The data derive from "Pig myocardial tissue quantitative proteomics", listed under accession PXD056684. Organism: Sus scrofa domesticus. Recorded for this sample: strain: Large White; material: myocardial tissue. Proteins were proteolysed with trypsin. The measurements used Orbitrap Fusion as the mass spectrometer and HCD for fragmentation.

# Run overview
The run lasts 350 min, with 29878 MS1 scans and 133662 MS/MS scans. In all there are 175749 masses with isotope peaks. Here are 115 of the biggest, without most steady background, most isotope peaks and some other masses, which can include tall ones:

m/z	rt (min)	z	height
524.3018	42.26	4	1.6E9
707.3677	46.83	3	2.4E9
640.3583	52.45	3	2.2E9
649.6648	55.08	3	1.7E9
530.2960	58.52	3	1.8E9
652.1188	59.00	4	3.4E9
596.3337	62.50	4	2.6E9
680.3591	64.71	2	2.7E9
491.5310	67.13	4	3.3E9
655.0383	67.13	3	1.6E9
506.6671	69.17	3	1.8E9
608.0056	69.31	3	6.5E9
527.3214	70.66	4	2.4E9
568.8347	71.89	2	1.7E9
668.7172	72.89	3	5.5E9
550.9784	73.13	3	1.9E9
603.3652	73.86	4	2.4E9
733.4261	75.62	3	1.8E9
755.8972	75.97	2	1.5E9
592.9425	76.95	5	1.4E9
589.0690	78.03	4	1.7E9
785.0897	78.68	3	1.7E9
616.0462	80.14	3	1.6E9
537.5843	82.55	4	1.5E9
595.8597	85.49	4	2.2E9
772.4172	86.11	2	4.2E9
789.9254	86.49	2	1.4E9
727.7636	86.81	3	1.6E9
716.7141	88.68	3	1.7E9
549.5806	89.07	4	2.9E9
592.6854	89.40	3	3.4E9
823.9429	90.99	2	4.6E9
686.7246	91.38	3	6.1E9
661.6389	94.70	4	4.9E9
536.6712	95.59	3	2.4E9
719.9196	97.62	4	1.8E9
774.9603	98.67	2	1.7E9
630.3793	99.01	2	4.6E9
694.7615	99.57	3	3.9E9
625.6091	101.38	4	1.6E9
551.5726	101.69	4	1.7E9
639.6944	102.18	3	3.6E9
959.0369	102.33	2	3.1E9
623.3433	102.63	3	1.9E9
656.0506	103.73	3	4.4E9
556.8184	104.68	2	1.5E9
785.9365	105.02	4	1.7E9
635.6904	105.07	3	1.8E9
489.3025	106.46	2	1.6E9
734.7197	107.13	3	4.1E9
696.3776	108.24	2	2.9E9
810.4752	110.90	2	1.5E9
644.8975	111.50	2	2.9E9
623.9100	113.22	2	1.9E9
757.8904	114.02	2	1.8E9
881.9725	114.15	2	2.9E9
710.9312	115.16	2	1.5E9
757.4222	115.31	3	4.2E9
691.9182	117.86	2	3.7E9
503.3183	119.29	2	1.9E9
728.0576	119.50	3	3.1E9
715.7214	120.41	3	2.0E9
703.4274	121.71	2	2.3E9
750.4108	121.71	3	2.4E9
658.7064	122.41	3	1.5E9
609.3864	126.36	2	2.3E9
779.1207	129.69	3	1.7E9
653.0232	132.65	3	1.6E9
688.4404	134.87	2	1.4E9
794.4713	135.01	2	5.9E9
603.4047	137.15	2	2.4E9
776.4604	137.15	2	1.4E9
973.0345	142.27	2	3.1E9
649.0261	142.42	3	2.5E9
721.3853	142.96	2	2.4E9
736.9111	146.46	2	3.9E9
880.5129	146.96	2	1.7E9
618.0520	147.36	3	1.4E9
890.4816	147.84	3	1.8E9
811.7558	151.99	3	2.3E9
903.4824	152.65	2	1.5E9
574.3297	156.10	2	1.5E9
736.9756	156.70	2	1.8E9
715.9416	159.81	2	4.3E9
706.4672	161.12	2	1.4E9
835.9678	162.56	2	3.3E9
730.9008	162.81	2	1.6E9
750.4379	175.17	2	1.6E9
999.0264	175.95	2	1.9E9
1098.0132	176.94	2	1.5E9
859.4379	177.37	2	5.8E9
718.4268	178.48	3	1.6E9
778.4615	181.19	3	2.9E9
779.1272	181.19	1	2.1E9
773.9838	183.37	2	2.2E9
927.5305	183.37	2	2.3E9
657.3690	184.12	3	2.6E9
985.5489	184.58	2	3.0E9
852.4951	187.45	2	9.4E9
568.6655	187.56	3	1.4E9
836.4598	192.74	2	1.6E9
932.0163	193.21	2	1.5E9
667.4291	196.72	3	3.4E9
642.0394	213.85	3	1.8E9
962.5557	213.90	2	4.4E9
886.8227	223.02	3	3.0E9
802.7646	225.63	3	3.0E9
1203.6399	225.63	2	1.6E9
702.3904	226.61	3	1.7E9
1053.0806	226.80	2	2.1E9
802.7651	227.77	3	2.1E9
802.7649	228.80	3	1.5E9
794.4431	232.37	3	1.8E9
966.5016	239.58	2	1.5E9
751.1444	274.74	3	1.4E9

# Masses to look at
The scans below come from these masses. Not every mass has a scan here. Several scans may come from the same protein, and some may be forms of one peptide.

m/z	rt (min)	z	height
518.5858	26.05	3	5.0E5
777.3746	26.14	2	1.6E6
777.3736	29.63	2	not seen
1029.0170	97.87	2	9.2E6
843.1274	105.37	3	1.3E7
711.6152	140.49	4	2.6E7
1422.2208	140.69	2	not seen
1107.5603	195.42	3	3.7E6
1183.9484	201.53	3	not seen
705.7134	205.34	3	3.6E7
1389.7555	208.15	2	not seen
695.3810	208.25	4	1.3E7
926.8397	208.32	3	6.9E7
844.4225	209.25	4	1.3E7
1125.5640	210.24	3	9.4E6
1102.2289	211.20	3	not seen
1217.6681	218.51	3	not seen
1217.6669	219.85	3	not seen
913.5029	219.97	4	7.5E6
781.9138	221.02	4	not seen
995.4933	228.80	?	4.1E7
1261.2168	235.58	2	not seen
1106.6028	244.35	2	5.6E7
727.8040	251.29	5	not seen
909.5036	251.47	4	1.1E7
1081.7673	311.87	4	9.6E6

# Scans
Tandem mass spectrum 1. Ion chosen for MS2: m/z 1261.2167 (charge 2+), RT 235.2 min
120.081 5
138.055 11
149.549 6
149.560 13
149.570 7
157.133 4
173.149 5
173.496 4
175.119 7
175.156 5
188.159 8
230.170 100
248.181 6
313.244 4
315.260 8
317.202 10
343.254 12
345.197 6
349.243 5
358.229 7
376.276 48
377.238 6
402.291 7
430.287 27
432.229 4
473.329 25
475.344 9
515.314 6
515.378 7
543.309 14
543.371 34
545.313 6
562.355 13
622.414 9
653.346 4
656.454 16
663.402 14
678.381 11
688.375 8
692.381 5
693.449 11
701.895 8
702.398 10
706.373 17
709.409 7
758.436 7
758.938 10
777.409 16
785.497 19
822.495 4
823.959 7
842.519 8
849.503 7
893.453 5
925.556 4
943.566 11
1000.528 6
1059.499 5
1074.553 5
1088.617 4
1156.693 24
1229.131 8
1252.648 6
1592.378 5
Marked peaks:
y1 376.276
y2 562.355
y3 663.402
y5 849.503
y8 1156.693
b1 317.202
b2 430.287
b3 543.371
b4 656.454
b5 785.497
b6 842.519
b7 943.566
b7-H2O 925.556
b8-H2O 1088.617
a2 402.291
a3 515.378
intact tag 230.170
Peptide candidates:
#1 [TMT6plex]-SLILEGTYTGTPPISVTWK[TMT6plex]: 99%
From: Titin (A0A480SN35)

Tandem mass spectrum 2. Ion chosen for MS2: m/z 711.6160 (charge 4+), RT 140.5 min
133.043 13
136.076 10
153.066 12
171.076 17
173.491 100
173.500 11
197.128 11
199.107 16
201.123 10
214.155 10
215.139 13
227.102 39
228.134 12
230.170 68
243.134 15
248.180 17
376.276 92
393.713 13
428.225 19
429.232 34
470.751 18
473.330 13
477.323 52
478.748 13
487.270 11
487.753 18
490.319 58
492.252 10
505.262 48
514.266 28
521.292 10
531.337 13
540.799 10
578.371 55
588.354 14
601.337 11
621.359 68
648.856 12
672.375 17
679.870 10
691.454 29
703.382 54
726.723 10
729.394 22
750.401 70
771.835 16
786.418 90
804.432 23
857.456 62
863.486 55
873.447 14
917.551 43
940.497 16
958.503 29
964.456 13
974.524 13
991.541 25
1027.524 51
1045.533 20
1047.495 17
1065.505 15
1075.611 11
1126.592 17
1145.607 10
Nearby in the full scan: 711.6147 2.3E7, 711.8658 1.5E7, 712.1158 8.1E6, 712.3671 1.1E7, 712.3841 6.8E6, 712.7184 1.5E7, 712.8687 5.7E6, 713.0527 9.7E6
Marked peaks:
y1 376.276
y2 477.323
y3 578.371
y4 691.454
y6 917.551
y8 1075.611
y15++ 940.497
b3 531.337
b4 588.354
b5 703.382
b6 804.432
b7 964.456
b8 1065.505
b6-H2O 786.418
b8-H2O 1047.495
Imm-C(cam) 133.043
intact tag 230.170
Peptide candidates:
#1 [TMT6plex]-VTTGDTC[Carbamidomethyl]TLEC[Carbamidomethyl]TVTGTPELTTK[TMT6plex]: 99%
From: Titin (A0A480SN35)
Likely also present: [TMT6plex]-LEEAGGATSVQIEMNK[TMT6plex], charge 3, m/z 712.39; its peaks: y2 490.319, b3 601.337, y3 621.359, b4 672.375, b5 729.394, y4 750.401, b7 857.456, y5 863.486, b8 958.503, y6 991.541, b9 1045.533

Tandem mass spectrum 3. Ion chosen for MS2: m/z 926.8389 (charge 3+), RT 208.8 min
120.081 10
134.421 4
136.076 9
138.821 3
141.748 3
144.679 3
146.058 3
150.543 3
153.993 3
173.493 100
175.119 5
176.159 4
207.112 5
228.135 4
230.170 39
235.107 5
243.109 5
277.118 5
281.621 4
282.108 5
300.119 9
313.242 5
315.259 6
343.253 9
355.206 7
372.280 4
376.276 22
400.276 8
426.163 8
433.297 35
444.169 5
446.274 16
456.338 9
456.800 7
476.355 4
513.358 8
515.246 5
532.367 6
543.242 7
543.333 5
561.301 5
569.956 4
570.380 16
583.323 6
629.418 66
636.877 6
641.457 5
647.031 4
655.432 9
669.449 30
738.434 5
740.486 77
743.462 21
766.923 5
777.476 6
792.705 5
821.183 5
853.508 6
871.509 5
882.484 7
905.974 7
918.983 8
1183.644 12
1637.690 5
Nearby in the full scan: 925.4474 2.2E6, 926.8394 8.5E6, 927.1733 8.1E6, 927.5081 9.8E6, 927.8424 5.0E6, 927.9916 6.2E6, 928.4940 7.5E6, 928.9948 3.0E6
Marked peaks:
y1 376.276
y2 433.297
y3 532.367
y4 629.418
y5 743.462
b1 343.253
b2 456.338
b3 570.380
b4 669.449
b5 740.486
b10 1183.644
a1 315.259
a4 641.457
int SF-CO 207.112
int IN 228.135
int SF 235.107
int QN 243.109
int FE 277.118
int PSD-H2O 282.108
int PSD 300.119
int PSDSG 444.169
int PSDSGV 543.242
Imm-F 120.081
Imm-Y 136.076
intact tag 230.170
Peptide candidates:
#1 [TMT6plex]-IINVAPSDSGVYSFEVQNPVGK[TMT6plex]: 99%
From: Titin (A0A480SN35)

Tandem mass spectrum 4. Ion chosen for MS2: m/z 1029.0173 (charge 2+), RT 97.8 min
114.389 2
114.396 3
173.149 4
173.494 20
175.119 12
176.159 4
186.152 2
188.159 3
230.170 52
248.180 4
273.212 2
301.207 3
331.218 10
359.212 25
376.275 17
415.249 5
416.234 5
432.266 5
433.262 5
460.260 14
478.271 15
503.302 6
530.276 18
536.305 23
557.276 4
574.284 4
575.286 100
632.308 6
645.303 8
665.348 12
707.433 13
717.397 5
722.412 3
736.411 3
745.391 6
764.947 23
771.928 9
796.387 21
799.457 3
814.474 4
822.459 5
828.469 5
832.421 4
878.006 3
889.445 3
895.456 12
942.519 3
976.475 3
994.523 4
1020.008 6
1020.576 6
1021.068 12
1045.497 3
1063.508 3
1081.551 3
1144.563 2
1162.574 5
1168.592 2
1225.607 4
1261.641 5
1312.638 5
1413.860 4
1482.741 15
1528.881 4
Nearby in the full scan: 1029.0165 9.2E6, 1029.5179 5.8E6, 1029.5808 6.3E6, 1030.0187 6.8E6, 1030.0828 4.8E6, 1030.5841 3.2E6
Marked peaks:
y1 376.275
y2 536.305
y3 665.348
y4 796.387
y5 895.456
y6 994.523
y7 1081.551
y8 1168.592
y9 1225.607
y10 1312.638
y12 1482.741
b1 359.212
b2 460.260
b3 575.286
b4 632.308
b5 745.391
b6 832.421
b7 889.445
b8 976.475
b9 1063.508
b10 1162.574
b11 1261.641
b3-H2O 557.276
b9-H2O 1045.497
b10-H2O 1144.563
a1 331.218
a2 432.266
a5 717.397
p-H2O++ 1020.008
intact tag 230.170
Peptide candidates:
#1 [TMT6plex]-ETN[Deamidated]GLSGSSVVMEC[Carbamidomethyl]K[TMT6plex]: 99%
From: Titin (A0A480SN35)

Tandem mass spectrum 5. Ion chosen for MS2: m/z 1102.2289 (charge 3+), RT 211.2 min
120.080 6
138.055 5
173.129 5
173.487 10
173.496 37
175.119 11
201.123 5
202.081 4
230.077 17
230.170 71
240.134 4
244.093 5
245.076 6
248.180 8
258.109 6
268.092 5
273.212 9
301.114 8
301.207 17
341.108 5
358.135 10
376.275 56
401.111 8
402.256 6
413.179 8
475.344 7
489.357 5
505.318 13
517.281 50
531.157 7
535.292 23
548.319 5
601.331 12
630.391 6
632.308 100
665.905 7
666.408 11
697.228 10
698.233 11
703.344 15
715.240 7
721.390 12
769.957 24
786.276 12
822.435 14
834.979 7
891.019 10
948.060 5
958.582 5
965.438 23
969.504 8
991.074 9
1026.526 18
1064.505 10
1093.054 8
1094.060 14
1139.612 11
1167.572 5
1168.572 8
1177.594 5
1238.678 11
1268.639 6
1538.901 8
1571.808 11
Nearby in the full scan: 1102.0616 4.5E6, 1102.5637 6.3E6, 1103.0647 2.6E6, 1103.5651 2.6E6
Marked peaks:
y1 175.119
y5 601.331
y6 958.582
y12 1538.901
y12++ 769.957
y14++ 891.019
y16++ 991.074
b2 230.077
b3 301.114
b4 358.135
b4-NH3 341.108
a2 202.081
Imm-F 120.080
intact tag 230.170
Peptide candidates:
#1 NDAGMQEC[Carbamidomethyl]FATVSILEPAAIVEK[TMT6plex]PESIR: 90%
From: Titin (A0A480SN35)

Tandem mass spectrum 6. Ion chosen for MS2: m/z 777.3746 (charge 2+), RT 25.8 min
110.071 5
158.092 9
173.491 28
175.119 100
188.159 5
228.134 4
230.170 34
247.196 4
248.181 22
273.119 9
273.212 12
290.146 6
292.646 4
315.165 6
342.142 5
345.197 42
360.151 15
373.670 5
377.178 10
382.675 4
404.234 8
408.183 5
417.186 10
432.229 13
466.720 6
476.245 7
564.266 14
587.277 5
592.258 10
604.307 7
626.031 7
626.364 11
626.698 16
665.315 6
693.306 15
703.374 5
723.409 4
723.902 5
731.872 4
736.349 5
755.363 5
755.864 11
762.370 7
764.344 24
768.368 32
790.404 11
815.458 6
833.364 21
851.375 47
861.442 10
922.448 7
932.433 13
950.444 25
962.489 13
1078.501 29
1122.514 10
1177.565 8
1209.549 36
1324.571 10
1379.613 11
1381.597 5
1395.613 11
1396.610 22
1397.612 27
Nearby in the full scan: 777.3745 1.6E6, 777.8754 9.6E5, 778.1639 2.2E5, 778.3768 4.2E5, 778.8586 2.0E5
Marked peaks:
y1 175.119
y2 290.146
y3 377.178
y4 476.245
y5 604.307
y6 703.374
y7 790.404
y8 861.442
y9 962.489
y10 1122.514
y11 1209.549
b1 345.197
b2 432.229
b3 592.258
b4 693.306
b5 764.344
b6 851.375
b7 950.444
b8 1078.501
b9 1177.565
y1-NH3 158.092
y2-NH3 273.119
y3-NH3 360.151
y5-NH3 587.277
b6-H2O 833.364
b7-H2O 932.433
a2 404.234
a3 564.266
a4 665.315
a5 736.349
a7 922.448
p-H2O++ 768.368
int VQ 228.134
int SVQ 315.165
intact tag 230.170
Peptide candidates:
#1 [TMT6plex]-DSC[Carbamidomethyl]TASVQVSDR: 99%
From: Titin (A0A480SN35)

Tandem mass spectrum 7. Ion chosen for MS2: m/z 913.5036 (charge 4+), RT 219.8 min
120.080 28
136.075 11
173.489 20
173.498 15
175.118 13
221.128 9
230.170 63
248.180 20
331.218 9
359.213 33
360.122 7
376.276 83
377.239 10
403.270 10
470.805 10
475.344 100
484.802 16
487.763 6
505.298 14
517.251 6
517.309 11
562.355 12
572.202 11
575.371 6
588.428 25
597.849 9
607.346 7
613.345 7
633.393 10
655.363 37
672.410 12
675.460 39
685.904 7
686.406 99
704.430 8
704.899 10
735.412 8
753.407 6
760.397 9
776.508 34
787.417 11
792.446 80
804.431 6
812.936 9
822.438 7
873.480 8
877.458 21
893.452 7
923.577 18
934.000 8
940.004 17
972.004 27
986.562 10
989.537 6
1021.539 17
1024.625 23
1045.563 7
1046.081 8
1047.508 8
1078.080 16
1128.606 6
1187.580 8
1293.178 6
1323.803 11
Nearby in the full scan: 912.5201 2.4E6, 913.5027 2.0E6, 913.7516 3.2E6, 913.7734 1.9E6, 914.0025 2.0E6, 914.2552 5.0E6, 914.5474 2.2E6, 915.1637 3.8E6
Marked peaks:
y1 376.276
y2 475.344
y3 588.428
y4 675.460
y5 776.508
y6 923.577
y7 1024.625
y8++ 562.355
b1 359.213
b5 787.417
b8++ 686.406
b10++ 792.446
b13++ 972.004
b14++ 1021.539
b15++ 1078.080
b16++ 1128.606
a1 331.218
int DPM[Oxidation] 360.122
int PDPM[Oxidation]D 572.202
Imm-F 120.080
intact tag 230.170
Peptide candidates:
#1 [TMT6plex]-EPPSFVQK[TMT6plex]PDPM[Oxidation]DVLTGTNVTFTSIVK[TMT6plex]: 99%
From: Titin (A0A480SN35)

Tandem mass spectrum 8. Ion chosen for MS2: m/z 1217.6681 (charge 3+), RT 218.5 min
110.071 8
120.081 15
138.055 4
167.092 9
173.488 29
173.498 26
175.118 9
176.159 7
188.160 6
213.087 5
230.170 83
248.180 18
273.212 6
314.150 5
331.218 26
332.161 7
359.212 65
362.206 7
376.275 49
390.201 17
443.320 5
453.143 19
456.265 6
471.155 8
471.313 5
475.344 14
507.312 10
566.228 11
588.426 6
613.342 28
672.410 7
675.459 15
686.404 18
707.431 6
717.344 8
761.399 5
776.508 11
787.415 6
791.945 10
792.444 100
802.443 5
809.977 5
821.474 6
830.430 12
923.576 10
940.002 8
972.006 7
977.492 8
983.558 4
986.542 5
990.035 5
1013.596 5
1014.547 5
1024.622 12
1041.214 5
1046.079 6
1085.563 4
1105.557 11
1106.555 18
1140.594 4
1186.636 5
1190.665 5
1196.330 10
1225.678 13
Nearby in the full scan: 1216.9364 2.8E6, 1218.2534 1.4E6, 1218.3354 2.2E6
The same neutral mass as scan 7, at another charge. Recurring here: scan 7's b13++, y1, y2, y3, y4, y5, y6 and y7.
Marked peaks:
y1 376.275
y2 475.344
y3 588.426
y4 675.459
y5 776.508
y6 923.576
y7 1024.622
y19++ 1140.594
b1 359.212
b2 456.265
b5 787.415
b7 1014.547
b8++ 686.404
b10++ 792.444
b13++ 972.006
a1 331.218
p-CH4SO+++ 1196.330
int PD 213.087
int PSF-H2O 314.150
int PSF 332.161
Imm-F 120.081
intact tag 230.170
Peptide candidates:
#1 [TMT6plex]-EPPSFVQK[TMT6plex]PDPM[Oxidation]DVLTGTNVTFTSIVK[TMT6plex]: 99%
From: Titin (A0A480SN35)
Likely also present: [TMT6plex]-C[Carbamidomethyl]PETLFQPSFIGMESAGIHETTYNSIMK[TMT6plex], charge 3, m/z 1216.27; its peaks: y2 507.312, y4 707.431, b4 717.344, y5 821.474, b5 830.430, b6 977.492, b7 1105.557, y8 1186.636

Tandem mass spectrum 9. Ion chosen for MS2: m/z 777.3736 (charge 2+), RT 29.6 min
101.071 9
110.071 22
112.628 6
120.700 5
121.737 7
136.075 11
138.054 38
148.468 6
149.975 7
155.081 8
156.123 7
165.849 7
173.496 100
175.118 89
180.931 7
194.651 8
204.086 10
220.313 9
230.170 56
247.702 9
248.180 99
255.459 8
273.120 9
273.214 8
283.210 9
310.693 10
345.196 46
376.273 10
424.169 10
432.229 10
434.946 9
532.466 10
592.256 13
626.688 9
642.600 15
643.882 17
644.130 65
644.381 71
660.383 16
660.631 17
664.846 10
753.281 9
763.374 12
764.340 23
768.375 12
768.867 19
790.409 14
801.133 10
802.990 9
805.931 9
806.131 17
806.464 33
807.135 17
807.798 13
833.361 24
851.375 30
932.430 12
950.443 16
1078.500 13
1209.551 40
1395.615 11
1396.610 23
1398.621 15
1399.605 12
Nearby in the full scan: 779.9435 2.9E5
The same precursor as scan 6, but 4 min later. The peaks in common include that scan's b3, b5, b6, b7, b8, y1, y7 and y11.
Marked peaks:
y1 175.118
y7 790.409
y11 1209.551
b1 345.196
b2 432.229
b3 592.256
b5 764.340
b6 851.375
b7 950.443
b8 1078.500
y2-NH3 273.120
b6-H2O 833.361
b7-H2O 932.430
p-H2O++ 768.375
p-NH3++ 768.867
Imm-Q 101.071
intact tag 230.170
Peptide candidates:
#1 [TMT6plex]-DSC[Carbamidomethyl]TASVQVSDR: 99%
From: Titin (A0A480SN35)

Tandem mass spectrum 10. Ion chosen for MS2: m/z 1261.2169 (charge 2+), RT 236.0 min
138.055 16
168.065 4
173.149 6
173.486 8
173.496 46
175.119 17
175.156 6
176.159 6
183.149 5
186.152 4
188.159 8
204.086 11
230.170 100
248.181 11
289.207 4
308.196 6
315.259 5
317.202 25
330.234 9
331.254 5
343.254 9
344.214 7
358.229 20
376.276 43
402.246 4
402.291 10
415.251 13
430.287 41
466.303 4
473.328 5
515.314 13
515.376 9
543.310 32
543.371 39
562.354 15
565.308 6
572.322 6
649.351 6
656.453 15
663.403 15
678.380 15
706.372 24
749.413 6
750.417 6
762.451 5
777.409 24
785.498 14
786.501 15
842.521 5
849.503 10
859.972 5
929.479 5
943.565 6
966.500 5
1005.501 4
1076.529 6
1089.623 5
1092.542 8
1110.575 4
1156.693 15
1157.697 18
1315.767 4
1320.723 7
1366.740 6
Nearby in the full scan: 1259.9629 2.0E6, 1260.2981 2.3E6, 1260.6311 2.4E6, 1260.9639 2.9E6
The same precursor as scan 1. The peaks in common include that scan's b5, b6, b7, y1, y2, y3, y5 and y8.
Marked peaks:
y1 376.276
y2 562.354
y3 663.403
y5 849.503
y8 1156.693
b1 317.202
b2 430.287
b3 543.371
b4 656.453
b5 785.498
b6 842.521
b7 943.565
y14-H2O++ 859.972
a1 289.207
a2 402.291
a3 515.376
int PPI 308.196
intact tag 230.170
y8 iso1 1157.697
Peptide candidates:
#1 [TMT6plex]-SLILEGTYTGTPPISVTWK[TMT6plex]: 99%
From: Titin (A0A480SN35)

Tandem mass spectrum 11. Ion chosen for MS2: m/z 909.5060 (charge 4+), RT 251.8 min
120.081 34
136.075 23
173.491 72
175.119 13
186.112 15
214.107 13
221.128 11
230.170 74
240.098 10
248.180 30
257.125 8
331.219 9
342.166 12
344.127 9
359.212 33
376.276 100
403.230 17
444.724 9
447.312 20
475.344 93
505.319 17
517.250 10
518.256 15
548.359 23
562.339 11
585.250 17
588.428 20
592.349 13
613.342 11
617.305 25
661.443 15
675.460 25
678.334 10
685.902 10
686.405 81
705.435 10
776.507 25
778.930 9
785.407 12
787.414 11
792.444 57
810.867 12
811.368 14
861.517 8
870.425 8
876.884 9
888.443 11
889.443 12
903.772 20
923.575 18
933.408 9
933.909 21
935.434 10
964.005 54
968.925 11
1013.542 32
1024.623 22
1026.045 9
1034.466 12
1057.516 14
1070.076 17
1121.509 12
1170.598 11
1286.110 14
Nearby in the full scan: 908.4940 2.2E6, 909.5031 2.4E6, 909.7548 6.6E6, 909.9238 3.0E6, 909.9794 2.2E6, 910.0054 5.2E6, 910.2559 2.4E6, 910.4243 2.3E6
Compared with scan 8, this peptide measures about 15.99 Da lighter. The peaks in common include that scan's b10++, y1, y2, y3, y4, y5, y6 and y7. Shifted by that mass, divided by the ion's charge: that scan's b13++ to 964.005.
Marked peaks:
y1 376.276
y2 475.344
y3 588.428
y4 675.460
y5 776.507
y6 923.575
y7 1024.623
b1 359.212
b5 787.414
b8++ 686.405
b10++ 792.444
b13++ 964.005
b14++ 1013.542
b15++ 1070.076
a1 331.219
int DPM 344.127
Imm-F 120.081
intact tag 230.170
Peptide candidates:
#1 [TMT6plex]-EPPSFVQK[TMT6plex]PDPMDVLTGTNVTFTSIVK[TMT6plex]: 99%
From: Titin (A0A480SN35)

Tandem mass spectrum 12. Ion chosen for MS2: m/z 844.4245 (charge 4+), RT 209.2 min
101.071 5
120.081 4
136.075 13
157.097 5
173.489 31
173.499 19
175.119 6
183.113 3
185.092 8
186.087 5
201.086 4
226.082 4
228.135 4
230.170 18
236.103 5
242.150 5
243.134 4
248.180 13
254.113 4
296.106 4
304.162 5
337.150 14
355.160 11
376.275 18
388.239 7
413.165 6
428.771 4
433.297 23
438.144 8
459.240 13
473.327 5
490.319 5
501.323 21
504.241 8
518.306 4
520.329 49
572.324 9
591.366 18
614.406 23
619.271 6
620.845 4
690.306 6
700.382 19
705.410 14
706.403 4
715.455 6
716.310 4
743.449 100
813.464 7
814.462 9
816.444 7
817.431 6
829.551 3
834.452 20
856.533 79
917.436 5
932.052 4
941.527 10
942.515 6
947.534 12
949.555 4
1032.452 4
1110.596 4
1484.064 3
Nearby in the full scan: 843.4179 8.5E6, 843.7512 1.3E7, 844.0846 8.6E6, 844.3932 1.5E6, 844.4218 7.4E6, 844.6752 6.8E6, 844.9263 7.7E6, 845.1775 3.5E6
Marked peaks:
y1 376.275
y2 433.297
y3 520.329
y4 591.366
y5 705.410
y6 834.452
y7 947.534
y8 1110.596
b2 388.239
b3 501.323
b4 614.406
b5 743.449
b6 856.533
y6-H2O 816.444
y6-NH3 817.431
a3 473.327
a5 715.455
int PS-CO 157.097
int PS 185.092
int GQ 186.087
int LE 243.134
int YNC[Carbamidomethyl] 438.144
Imm-Q 101.071
Imm-Y 136.075
intact tag 230.170
Peptide candidates:
#1 [TMT6plex]-SAILEIPSSTVEDAGQYNC[Carbamidomethyl]YIENASGK[TMT6plex]: 99%
From: Titin (A0A480SN35)
Likely also present: [TMT6plex]-NDLQLQVQAEQDNLADAEER, charge 3, m/z 843.42; its peaks: y1 175.119, y2 304.162, b2 459.240, y4 504.241, b3 572.324, y5 619.271, y6 690.306, b4 700.382, b5 813.464, y8 917.436, b6 941.527, y9 1032.452

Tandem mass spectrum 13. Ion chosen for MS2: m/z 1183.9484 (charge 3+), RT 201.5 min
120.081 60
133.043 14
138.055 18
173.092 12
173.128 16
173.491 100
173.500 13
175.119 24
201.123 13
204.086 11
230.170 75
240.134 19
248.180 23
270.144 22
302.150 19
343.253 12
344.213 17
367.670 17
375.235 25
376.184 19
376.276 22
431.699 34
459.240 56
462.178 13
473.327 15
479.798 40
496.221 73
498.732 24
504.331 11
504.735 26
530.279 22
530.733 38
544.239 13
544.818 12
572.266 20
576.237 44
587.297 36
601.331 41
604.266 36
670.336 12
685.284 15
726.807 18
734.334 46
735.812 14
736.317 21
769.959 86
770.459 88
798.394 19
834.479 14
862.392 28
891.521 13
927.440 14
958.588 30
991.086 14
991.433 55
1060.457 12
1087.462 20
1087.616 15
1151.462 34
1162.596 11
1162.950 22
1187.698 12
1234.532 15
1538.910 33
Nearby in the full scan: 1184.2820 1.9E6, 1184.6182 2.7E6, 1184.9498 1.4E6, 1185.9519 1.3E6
Against scan 5, the neutral mass is about 245.16 Da heavier. The peaks in common include that scan's y1, y5, y6, y12, y12++ and y16++.
Marked peaks:
y1 175.119
y3 375.235
y5 601.331
y6 958.588
y6++ 479.798
y12 1538.910
y12++ 769.959
y13++ 834.479
y16++ 991.086
b1 344.213
b2 459.240
b3 530.279
b4 587.297
b5 734.334
b6 862.392
b7 991.433
b8 1151.462
b5-CH4SO 670.336
b6-CH4SO 798.394
b7-CH4SO 927.440
b8-CH4SO 1087.462
b9-CH4SO 1234.532
int PAA 240.134
Imm-F 120.081
Imm-C(cam) 133.043
intact tag 230.170
y12++ iso1 770.459
Peptide candidates:
#1 [TMT6plex]-NDAGM[Oxidation]QEC[Carbamidomethyl]FATVSILEPAAIVEK[TMT6plex]PESIR: 99%
From: Titin (A0A480SN35)

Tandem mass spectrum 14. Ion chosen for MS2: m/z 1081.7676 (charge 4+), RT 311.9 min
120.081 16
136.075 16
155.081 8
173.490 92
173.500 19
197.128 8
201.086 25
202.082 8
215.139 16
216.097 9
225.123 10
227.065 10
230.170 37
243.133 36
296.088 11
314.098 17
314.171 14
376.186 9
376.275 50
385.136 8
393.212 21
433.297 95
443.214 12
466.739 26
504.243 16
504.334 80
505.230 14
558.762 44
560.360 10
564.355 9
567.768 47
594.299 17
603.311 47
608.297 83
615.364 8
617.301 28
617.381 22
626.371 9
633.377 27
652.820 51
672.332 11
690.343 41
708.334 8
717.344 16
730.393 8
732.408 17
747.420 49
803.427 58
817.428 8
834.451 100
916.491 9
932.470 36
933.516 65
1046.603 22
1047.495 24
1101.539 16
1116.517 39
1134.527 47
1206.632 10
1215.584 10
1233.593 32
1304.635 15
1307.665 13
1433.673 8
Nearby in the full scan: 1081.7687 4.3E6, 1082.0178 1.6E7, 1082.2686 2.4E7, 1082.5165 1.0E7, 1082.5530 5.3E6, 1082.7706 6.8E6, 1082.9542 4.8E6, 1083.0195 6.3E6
Marked peaks:
y1 376.275
y2 433.297
y3 504.334
y4 633.377
y5 747.420
y6 834.451
y7 933.516
y8 1046.603
y9 1206.632
b2 504.243
b3 603.311
b4 690.343
b5 803.427
b6 932.470
b7 1047.495
b8 1134.527
b9 1233.593
b10 1304.635
b11 1433.673
y4-H2O 615.364
y5-NH3 730.393
y6-NH3 817.428
y7-NH3 916.491
b4-H2O 672.332
b8-H2O 1116.517
b9-H2O 1215.584
int AE 201.086
int SN 202.082
int LE-CO 215.139
int SQ 216.097
int LE-H2O 225.123
int LE 243.133
int AEL 314.171
int LFD 376.186
int AELE 443.214
int ELFD 505.230
Imm-F 120.081
Imm-Y 136.075
intact tag 230.170
Peptide candidates:
#1 [TMT6plex]-C[Carbamidomethyl]NVSLEDSVAELELFDVDTSQSGEYTC[Carbamidomethyl]IVSNEAGK[TMT6plex]: 99%
From: Titin (A0A480SN35)

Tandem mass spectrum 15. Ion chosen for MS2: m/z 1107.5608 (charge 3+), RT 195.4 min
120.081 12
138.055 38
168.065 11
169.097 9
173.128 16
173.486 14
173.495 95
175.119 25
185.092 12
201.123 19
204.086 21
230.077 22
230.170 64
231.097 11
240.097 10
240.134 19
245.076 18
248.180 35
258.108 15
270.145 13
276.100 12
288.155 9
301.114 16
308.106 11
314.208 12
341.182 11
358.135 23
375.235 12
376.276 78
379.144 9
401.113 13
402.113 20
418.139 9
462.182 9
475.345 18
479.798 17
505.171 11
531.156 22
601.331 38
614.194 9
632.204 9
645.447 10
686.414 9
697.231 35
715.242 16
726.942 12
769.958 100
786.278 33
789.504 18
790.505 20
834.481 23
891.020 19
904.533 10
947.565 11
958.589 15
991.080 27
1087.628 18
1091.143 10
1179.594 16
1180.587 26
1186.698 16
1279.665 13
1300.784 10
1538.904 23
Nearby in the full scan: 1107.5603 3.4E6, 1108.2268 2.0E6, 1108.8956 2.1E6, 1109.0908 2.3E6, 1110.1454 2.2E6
Against scan 13, this peptide measures about 229.16 Da lighter. Recurring here: that scan's y3, y5, y6, y6++, y12, y12++, y13++ and y16++. Shifted by that mass: scan 13's b2 to 230.077, b3 to 301.114, b4 to 358.135, b5 to 505.171.
Marked peaks:
y1 175.119
y3 375.235
y5 601.331
y6 958.589
y6++ 479.798
y7 1087.628
y8 1186.698
y12 1538.904
y12++ 769.958
y13++ 834.481
y14++ 891.020
y15++ 947.565
y16++ 991.080
y18++ 1091.143
b2 230.077
b3 301.114
b4 358.135
b5 505.171
int PAA 240.134
int TVS-H2O 270.145
int AGM[Oxidation] 276.100
int TVS 288.155
int SIL 314.208
int C[Carbamidomethyl]FA 379.144
int QEC[Carbamidomethyl] 418.139
Imm-F 120.081
intact tag 230.170
Peptide candidates:
#1 NDAGM[Oxidation]QEC[Carbamidomethyl]FATVSILEPAAIVEK[TMT6plex]PESIR: 99%
From: Titin (A0A480SN35)

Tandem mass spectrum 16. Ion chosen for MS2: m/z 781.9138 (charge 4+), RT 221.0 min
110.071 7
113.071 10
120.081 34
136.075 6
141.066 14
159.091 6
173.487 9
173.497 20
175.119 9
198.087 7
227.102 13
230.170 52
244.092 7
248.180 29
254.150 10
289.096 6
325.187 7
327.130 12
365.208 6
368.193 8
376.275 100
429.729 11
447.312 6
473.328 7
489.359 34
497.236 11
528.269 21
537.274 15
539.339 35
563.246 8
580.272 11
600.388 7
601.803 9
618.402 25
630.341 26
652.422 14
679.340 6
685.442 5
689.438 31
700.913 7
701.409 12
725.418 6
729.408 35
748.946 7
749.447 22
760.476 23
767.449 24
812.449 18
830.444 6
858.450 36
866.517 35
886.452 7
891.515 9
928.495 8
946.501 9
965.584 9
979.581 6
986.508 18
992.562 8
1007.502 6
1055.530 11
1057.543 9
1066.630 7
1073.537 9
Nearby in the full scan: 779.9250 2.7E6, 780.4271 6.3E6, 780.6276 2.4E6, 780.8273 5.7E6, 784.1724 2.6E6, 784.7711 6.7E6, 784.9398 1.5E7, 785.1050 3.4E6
Marked peaks:
y1 376.275
y2 539.339
y3 725.418
y4 812.449
b5 701.409
b8 946.501
b8-H2O 928.495
Imm-Y 136.075
Imm-W 159.091
intact tag 230.170
Peptide candidates:
#1 [TMT6plex]-VTVGDSASLQC[Carbamidomethyl]QLAGTPEIGVSWYK[TMT6plex]: 90%
From: Titin (A0A480SN35)

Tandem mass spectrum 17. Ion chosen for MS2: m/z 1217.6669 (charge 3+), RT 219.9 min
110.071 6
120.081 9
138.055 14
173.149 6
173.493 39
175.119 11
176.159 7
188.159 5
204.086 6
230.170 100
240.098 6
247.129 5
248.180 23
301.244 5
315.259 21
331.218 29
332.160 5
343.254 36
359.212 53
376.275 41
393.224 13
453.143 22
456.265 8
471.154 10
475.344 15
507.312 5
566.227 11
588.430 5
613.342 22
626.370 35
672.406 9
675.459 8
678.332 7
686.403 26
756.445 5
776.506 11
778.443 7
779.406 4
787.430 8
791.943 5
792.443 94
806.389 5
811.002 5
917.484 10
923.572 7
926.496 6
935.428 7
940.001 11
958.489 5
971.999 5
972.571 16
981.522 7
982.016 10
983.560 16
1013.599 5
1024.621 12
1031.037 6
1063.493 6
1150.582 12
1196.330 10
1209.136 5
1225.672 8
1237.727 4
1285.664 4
The same precursor as scan 8. Recurring here: that scan's b13++, y1, y2, y3, y4, y5, y6 and y7.
Marked peaks:
y1 376.275
y2 475.344
y3 588.430
y4 675.459
y5 776.506
y6 923.572
y7 1024.621
y9 1237.727
b1 359.212
b2 456.265
b8++ 686.403
b10++ 792.443
b13++ 971.999
a1 331.218
p-CH4SO+++ 1196.330
int PSF 332.160
Imm-F 120.081
intact tag 230.170
Peptide candidates:
#1 [TMT6plex]-EPPSFVQK[TMT6plex]PDPM[Oxidation]DVLTGTNVTFTSIVK[TMT6plex]: 99%
From: Titin (A0A480SN35)

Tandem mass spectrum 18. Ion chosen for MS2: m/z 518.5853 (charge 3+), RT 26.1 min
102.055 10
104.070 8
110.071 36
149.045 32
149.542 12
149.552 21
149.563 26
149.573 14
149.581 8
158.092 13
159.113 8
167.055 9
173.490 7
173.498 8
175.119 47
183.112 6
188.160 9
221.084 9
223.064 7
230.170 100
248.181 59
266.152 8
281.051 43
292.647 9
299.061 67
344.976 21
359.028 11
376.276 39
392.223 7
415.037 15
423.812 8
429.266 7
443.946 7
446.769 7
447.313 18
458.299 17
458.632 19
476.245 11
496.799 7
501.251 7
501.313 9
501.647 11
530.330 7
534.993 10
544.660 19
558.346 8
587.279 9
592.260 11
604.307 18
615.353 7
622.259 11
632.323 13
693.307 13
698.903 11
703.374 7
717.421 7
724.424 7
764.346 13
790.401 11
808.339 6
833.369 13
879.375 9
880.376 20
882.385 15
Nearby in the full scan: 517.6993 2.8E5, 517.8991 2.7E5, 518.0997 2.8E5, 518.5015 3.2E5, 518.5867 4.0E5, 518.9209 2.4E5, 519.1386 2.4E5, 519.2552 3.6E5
Same neutral mass as scan 6, in a different charge state and at about the same time. Shared peaks include that scan's b3, b4, b5, y1, y4, y5, y6 and y7.
Marked peaks:
y1 175.119
y4 476.245
y5 604.307
y6 703.374
y7 790.401
b3 592.260
b4 693.307
b5 764.346
y1-NH3 158.092
y5-NH3 587.279
b6-H2O 833.369
intact tag 230.170
Peptide candidates:
#1 [TMT6plex]-DSC[Carbamidomethyl]TASVQVSDR: 99%
From: Titin (A0A480SN35)

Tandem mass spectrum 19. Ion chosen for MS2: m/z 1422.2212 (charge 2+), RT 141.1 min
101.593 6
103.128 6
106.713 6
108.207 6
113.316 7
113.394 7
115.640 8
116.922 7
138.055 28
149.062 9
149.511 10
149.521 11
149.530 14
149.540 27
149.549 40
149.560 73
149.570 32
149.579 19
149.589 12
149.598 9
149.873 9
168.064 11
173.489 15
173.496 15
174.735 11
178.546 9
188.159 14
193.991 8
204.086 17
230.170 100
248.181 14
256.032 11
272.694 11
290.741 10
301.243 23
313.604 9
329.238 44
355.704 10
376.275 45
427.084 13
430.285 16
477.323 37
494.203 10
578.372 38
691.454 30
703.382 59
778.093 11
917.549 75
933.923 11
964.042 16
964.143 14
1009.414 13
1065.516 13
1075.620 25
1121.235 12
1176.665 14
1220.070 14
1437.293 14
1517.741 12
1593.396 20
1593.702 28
The same neutral mass as scan 2, in a different charge state. The peaks in common include scan 2's b5, b8, y1, y2, y3, y4, y6 and y8.
Marked peaks:
y1 376.275
y2 477.323
y3 578.372
y4 691.454
y6 917.549
y8 1075.620
y9 1176.665
b1 329.238
b2 430.285
b5 703.382
b8 1065.516
a1 301.243
intact tag 230.170
Peptide candidates:
#1 [TMT6plex]-VTTGDTC[Carbamidomethyl]TLEC[Carbamidomethyl]TVTGTPELTTK[TMT6plex]: 99%
From: Titin (A0A480SN35)

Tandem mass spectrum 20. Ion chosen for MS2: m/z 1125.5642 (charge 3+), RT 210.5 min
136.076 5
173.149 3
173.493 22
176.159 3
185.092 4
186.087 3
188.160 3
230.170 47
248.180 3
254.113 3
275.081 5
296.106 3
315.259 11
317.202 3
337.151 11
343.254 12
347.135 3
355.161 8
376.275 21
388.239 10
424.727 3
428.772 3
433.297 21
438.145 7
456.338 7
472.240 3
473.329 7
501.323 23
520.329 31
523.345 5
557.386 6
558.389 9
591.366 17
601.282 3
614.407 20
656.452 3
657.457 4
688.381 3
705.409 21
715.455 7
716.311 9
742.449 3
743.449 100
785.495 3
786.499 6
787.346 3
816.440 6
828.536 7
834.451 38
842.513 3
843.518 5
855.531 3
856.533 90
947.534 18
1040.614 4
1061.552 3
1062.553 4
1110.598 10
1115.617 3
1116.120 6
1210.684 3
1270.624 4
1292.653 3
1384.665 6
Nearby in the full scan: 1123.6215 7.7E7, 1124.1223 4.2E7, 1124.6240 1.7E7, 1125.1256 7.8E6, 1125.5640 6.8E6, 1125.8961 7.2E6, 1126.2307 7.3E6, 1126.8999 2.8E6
The same neutral mass as scan 12, in a different charge state. Shared peaks include scan 12's y1, y2, y3, y4, y5, y6, y7 and y8.
Marked peaks:
y1 376.275
y2 433.297
y3 520.329
y4 591.366
y5 705.409
y6 834.451
y7 947.534
y8 1110.598
y9 1270.624
y10 1384.665
b1 317.202
b2 388.239
b3 501.323
b4 614.407
b5 743.449
b6 856.533
b8 1040.614
y5-NH3 688.381
y6-H2O 816.440
b10-H2O 1210.684
a3 473.329
a5 715.455
a6 828.536
int PS 185.092
int GQ 186.087
int NC[Carbamidomethyl] 275.081
int YNC[Carbamidomethyl] 438.145
int PSSTV 472.240
int PSSTVE 601.282
Imm-Y 136.076
intact tag 230.170
Peptide candidates:
#1 [TMT6plex]-SAILEIPSSTVEDAGQYNC[Carbamidomethyl]YIENASGK[TMT6plex]: 99%
From: Titin (A0A480SN35)

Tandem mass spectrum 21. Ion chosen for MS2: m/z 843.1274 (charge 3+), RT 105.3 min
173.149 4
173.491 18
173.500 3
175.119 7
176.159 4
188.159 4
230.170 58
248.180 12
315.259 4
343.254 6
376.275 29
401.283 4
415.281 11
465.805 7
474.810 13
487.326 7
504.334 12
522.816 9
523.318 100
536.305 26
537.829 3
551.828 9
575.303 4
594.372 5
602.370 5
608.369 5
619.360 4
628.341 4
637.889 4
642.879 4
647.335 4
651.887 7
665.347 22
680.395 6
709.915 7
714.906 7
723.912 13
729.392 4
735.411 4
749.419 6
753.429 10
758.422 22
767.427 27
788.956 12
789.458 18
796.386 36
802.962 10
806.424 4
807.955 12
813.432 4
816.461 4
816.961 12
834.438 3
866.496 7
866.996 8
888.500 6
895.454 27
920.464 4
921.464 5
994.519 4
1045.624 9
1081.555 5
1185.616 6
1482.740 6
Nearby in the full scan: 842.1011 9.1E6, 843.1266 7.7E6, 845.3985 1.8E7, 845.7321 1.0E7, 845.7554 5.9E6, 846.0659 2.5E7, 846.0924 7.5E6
Compared with scan 4, the neutral mass is about 470.34 Da heavier. Recurring here: scan 4's y1, y2, y3, y4, y5, y6, y7 and y12. Shifted by that mass: scan 4's b3 to 1045.624 (b5 here).
Marked peaks:
y1 376.275
y2 536.305
y3 665.347
y4 796.386
y5 895.454
y6 994.519
y7 1081.555
y12 1482.740
b1 343.254
b3++ 415.281
b4++ 465.805
b5 1045.624
b5++ 523.318
b6++ 551.828
b7++ 608.369
b8++ 651.887
b9++ 680.395
b10++ 723.912
b11++ 767.427
b12++ 816.961
b13++ 866.496
y3-H2O 647.335
b8-H2O++ 642.879
b10-H2O++ 714.906
b11-H2O++ 758.422
b12-H2O++ 807.955
a1 315.259
intact tag 230.170
b13++ iso1 866.996
Peptide candidates:
#1 [TMT6plex]-LK[TMT6plex]ETN[Deamidated]GLSGSSVVMEC[Carbamidomethyl]K[TMT6plex]: 99%
From: Titin (A0A480SN35)

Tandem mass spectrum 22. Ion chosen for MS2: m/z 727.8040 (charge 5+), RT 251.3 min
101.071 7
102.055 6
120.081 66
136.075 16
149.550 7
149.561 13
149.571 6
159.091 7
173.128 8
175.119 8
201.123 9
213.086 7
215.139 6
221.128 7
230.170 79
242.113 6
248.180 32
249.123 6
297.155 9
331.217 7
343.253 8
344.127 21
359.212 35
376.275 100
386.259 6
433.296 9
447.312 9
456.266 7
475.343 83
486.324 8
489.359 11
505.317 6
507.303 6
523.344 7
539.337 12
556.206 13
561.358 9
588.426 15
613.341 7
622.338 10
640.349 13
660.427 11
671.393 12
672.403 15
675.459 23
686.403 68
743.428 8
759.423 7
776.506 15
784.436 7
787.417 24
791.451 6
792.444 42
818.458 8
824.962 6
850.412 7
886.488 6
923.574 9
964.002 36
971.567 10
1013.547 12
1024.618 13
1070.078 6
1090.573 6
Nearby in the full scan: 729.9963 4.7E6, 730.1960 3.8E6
Same neutral mass as scan 11, in a different charge state. Shared peaks include scan 11's b15++, y1, y2, y3, y4, y5, y6 and y7.
Marked peaks:
y1 376.275
y2 475.343
y3 588.426
y4 675.459
y5 776.506
y6 923.574
y7 1024.618
b1 359.212
b2 456.266
b4 640.349
b5 787.417
b6 886.488
b8++ 686.403
b10++ 792.444
b13++ 964.002
b14++ 1013.547
b15++ 1070.078
b4-H2O 622.338
a1 331.217
a5 759.423
int VT-CO 173.128
int VT 201.123
int PD 213.086
int LT 215.139
int TF-CO 221.128
int TF 249.123
int DPM 344.127
int QK[TMT6plex] 486.324
int PDPMD 556.206
Imm-Q 101.071
Imm-E 102.055
Imm-F 120.081
intact tag 230.170
Peptide candidates:
#1 [TMT6plex]-EPPSFVQK[TMT6plex]PDPMDVLTGTNVTFTSIVK[TMT6plex]: 99%
From: Titin (A0A480SN35)

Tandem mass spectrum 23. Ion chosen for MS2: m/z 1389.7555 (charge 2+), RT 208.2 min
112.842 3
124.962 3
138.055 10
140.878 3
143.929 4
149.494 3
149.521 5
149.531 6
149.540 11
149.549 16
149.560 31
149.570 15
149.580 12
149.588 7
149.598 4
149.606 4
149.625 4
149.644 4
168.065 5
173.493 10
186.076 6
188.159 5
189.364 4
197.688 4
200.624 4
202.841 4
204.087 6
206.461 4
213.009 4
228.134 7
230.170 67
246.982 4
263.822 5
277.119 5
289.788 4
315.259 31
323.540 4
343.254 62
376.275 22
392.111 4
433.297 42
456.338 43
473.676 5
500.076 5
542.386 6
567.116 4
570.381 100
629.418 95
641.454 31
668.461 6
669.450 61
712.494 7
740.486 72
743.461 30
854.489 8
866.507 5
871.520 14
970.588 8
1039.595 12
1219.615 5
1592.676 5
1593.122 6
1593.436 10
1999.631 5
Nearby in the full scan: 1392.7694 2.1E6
The same neutral mass as scan 3, in a different charge state. Shared peaks include that scan's b2, b3, b4, b5, y1, y2, y4 and y5.
Marked peaks:
y1 376.275
y2 433.297
y4 629.418
y5 743.461
y6 871.520
y7 970.588
b1 343.254
b2 456.338
b3 570.381
b4 669.450
b5 740.486
b8 1039.595
y6-NH3 854.489
a1 315.259
a3 542.386
a4 641.454
a5 712.494
int IN 228.134
int FE 277.119
intact tag 230.170
Peptide candidates:
#1 [TMT6plex]-IINVAPSDSGVYSFEVQNPVGK[TMT6plex]: 99%
From: Titin (A0A480SN35)

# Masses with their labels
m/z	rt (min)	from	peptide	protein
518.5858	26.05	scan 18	[TMT6plex]-DSC[Carbamidomethyl]TASVQVSDR	Titin (A0A480SN35)
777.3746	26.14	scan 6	[TMT6plex]-DSC[Carbamidomethyl]TASVQVSDR	Titin (A0A480SN35)
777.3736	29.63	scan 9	[TMT6plex]-DSC[Carbamidomethyl]TASVQVSDR	Titin (A0A480SN35)
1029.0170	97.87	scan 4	[TMT6plex]-ETN[Deamidated]GLSGSSVVMEC[Carbamidomethyl]K[TMT6plex]	Titin (A0A480SN35)
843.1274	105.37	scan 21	[TMT6plex]-LK[TMT6plex]ETN[Deamidated]GLSGSSVVMEC[Carbamidomethyl]K[TMT6plex]	Titin (A0A480SN35)
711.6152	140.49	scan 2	[TMT6plex]-VTTGDTC[Carbamidomethyl]TLEC[Carbamidomethyl]TVTGTPELTTK[TMT6plex]	Titin (A0A480SN35)
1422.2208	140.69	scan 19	[TMT6plex]-VTTGDTC[Carbamidomethyl]TLEC[Carbamidomethyl]TVTGTPELTTK[TMT6plex]	Titin (A0A480SN35)
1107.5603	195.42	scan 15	NDAGM[Oxidation]QEC[Carbamidomethyl]FATVSILEPAAIVEK[TMT6plex]PESIR	Titin (A0A480SN35)
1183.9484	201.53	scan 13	[TMT6plex]-NDAGM[Oxidation]QEC[Carbamidomethyl]FATVSILEPAAIVEK[TMT6plex]PESIR	Titin (A0A480SN35)
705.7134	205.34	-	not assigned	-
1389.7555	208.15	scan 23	[TMT6plex]-IINVAPSDSGVYSFEVQNPVGK[TMT6plex]	Titin (A0A480SN35)
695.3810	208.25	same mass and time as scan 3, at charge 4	[TMT6plex]-IINVAPSDSGVYSFEVQNPVGK[TMT6plex]	Titin (A0A480SN35)
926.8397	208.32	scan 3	[TMT6plex]-IINVAPSDSGVYSFEVQNPVGK[TMT6plex]	Titin (A0A480SN35)
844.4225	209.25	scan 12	[TMT6plex]-SAILEIPSSTVEDAGQYNC[Carbamidomethyl]YIENASGK[TMT6plex]	Titin (A0A480SN35)
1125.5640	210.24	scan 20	[TMT6plex]-SAILEIPSSTVEDAGQYNC[Carbamidomethyl]YIENASGK[TMT6plex]	Titin (A0A480SN35)
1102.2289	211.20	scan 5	NDAGMQEC[Carbamidomethyl]FATVSILEPAAIVEK[TMT6plex]PESIR	Titin (A0A480SN35)
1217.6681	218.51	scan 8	[TMT6plex]-EPPSFVQK[TMT6plex]PDPM[Oxidation]DVLTGTNVTFTSIVK[TMT6plex]	Titin (A0A480SN35)
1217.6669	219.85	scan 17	[TMT6plex]-EPPSFVQK[TMT6plex]PDPM[Oxidation]DVLTGTNVTFTSIVK[TMT6plex]	Titin (A0A480SN35)
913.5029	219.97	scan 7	[TMT6plex]-EPPSFVQK[TMT6plex]PDPM[Oxidation]DVLTGTNVTFTSIVK[TMT6plex]	Titin (A0A480SN35)
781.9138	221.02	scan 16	[TMT6plex]-VTVGDSASLQC[Carbamidomethyl]QLAGTPEIGVSWYK[TMT6plex]	Titin (A0A480SN35)
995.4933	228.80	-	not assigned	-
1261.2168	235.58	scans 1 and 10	[TMT6plex]-SLILEGTYTGTPPISVTWK[TMT6plex]	Titin (A0A480SN35)
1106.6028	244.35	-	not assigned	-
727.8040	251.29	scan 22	[TMT6plex]-EPPSFVQK[TMT6plex]PDPMDVLTGTNVTFTSIVK[TMT6plex]	Titin (A0A480SN35)
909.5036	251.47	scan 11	[TMT6plex]-EPPSFVQK[TMT6plex]PDPMDVLTGTNVTFTSIVK[TMT6plex]	Titin (A0A480SN35)
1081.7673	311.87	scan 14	[TMT6plex]-C[Carbamidomethyl]NVSLEDSVAELELFDVDTSQSGEYTC[Carbamidomethyl]IVSNEAGK[TMT6plex]	Titin (A0A480SN35)

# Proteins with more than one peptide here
- Scans 1, 2, 3, 4, 5, 6, 7, 8, 9, 10, 11, 12, 13, 14, 15, 16, 17, 18, 19, 20, 21, 22 and 23: 11 peptides of Titin (A0A480SN35). These scans cover residues 3036-3085, 3112-3145, 3155-3171, 3240-3266, 3288-3322, 3351-3369, 3389-3415 and 3439-3463 of its 28113 residues.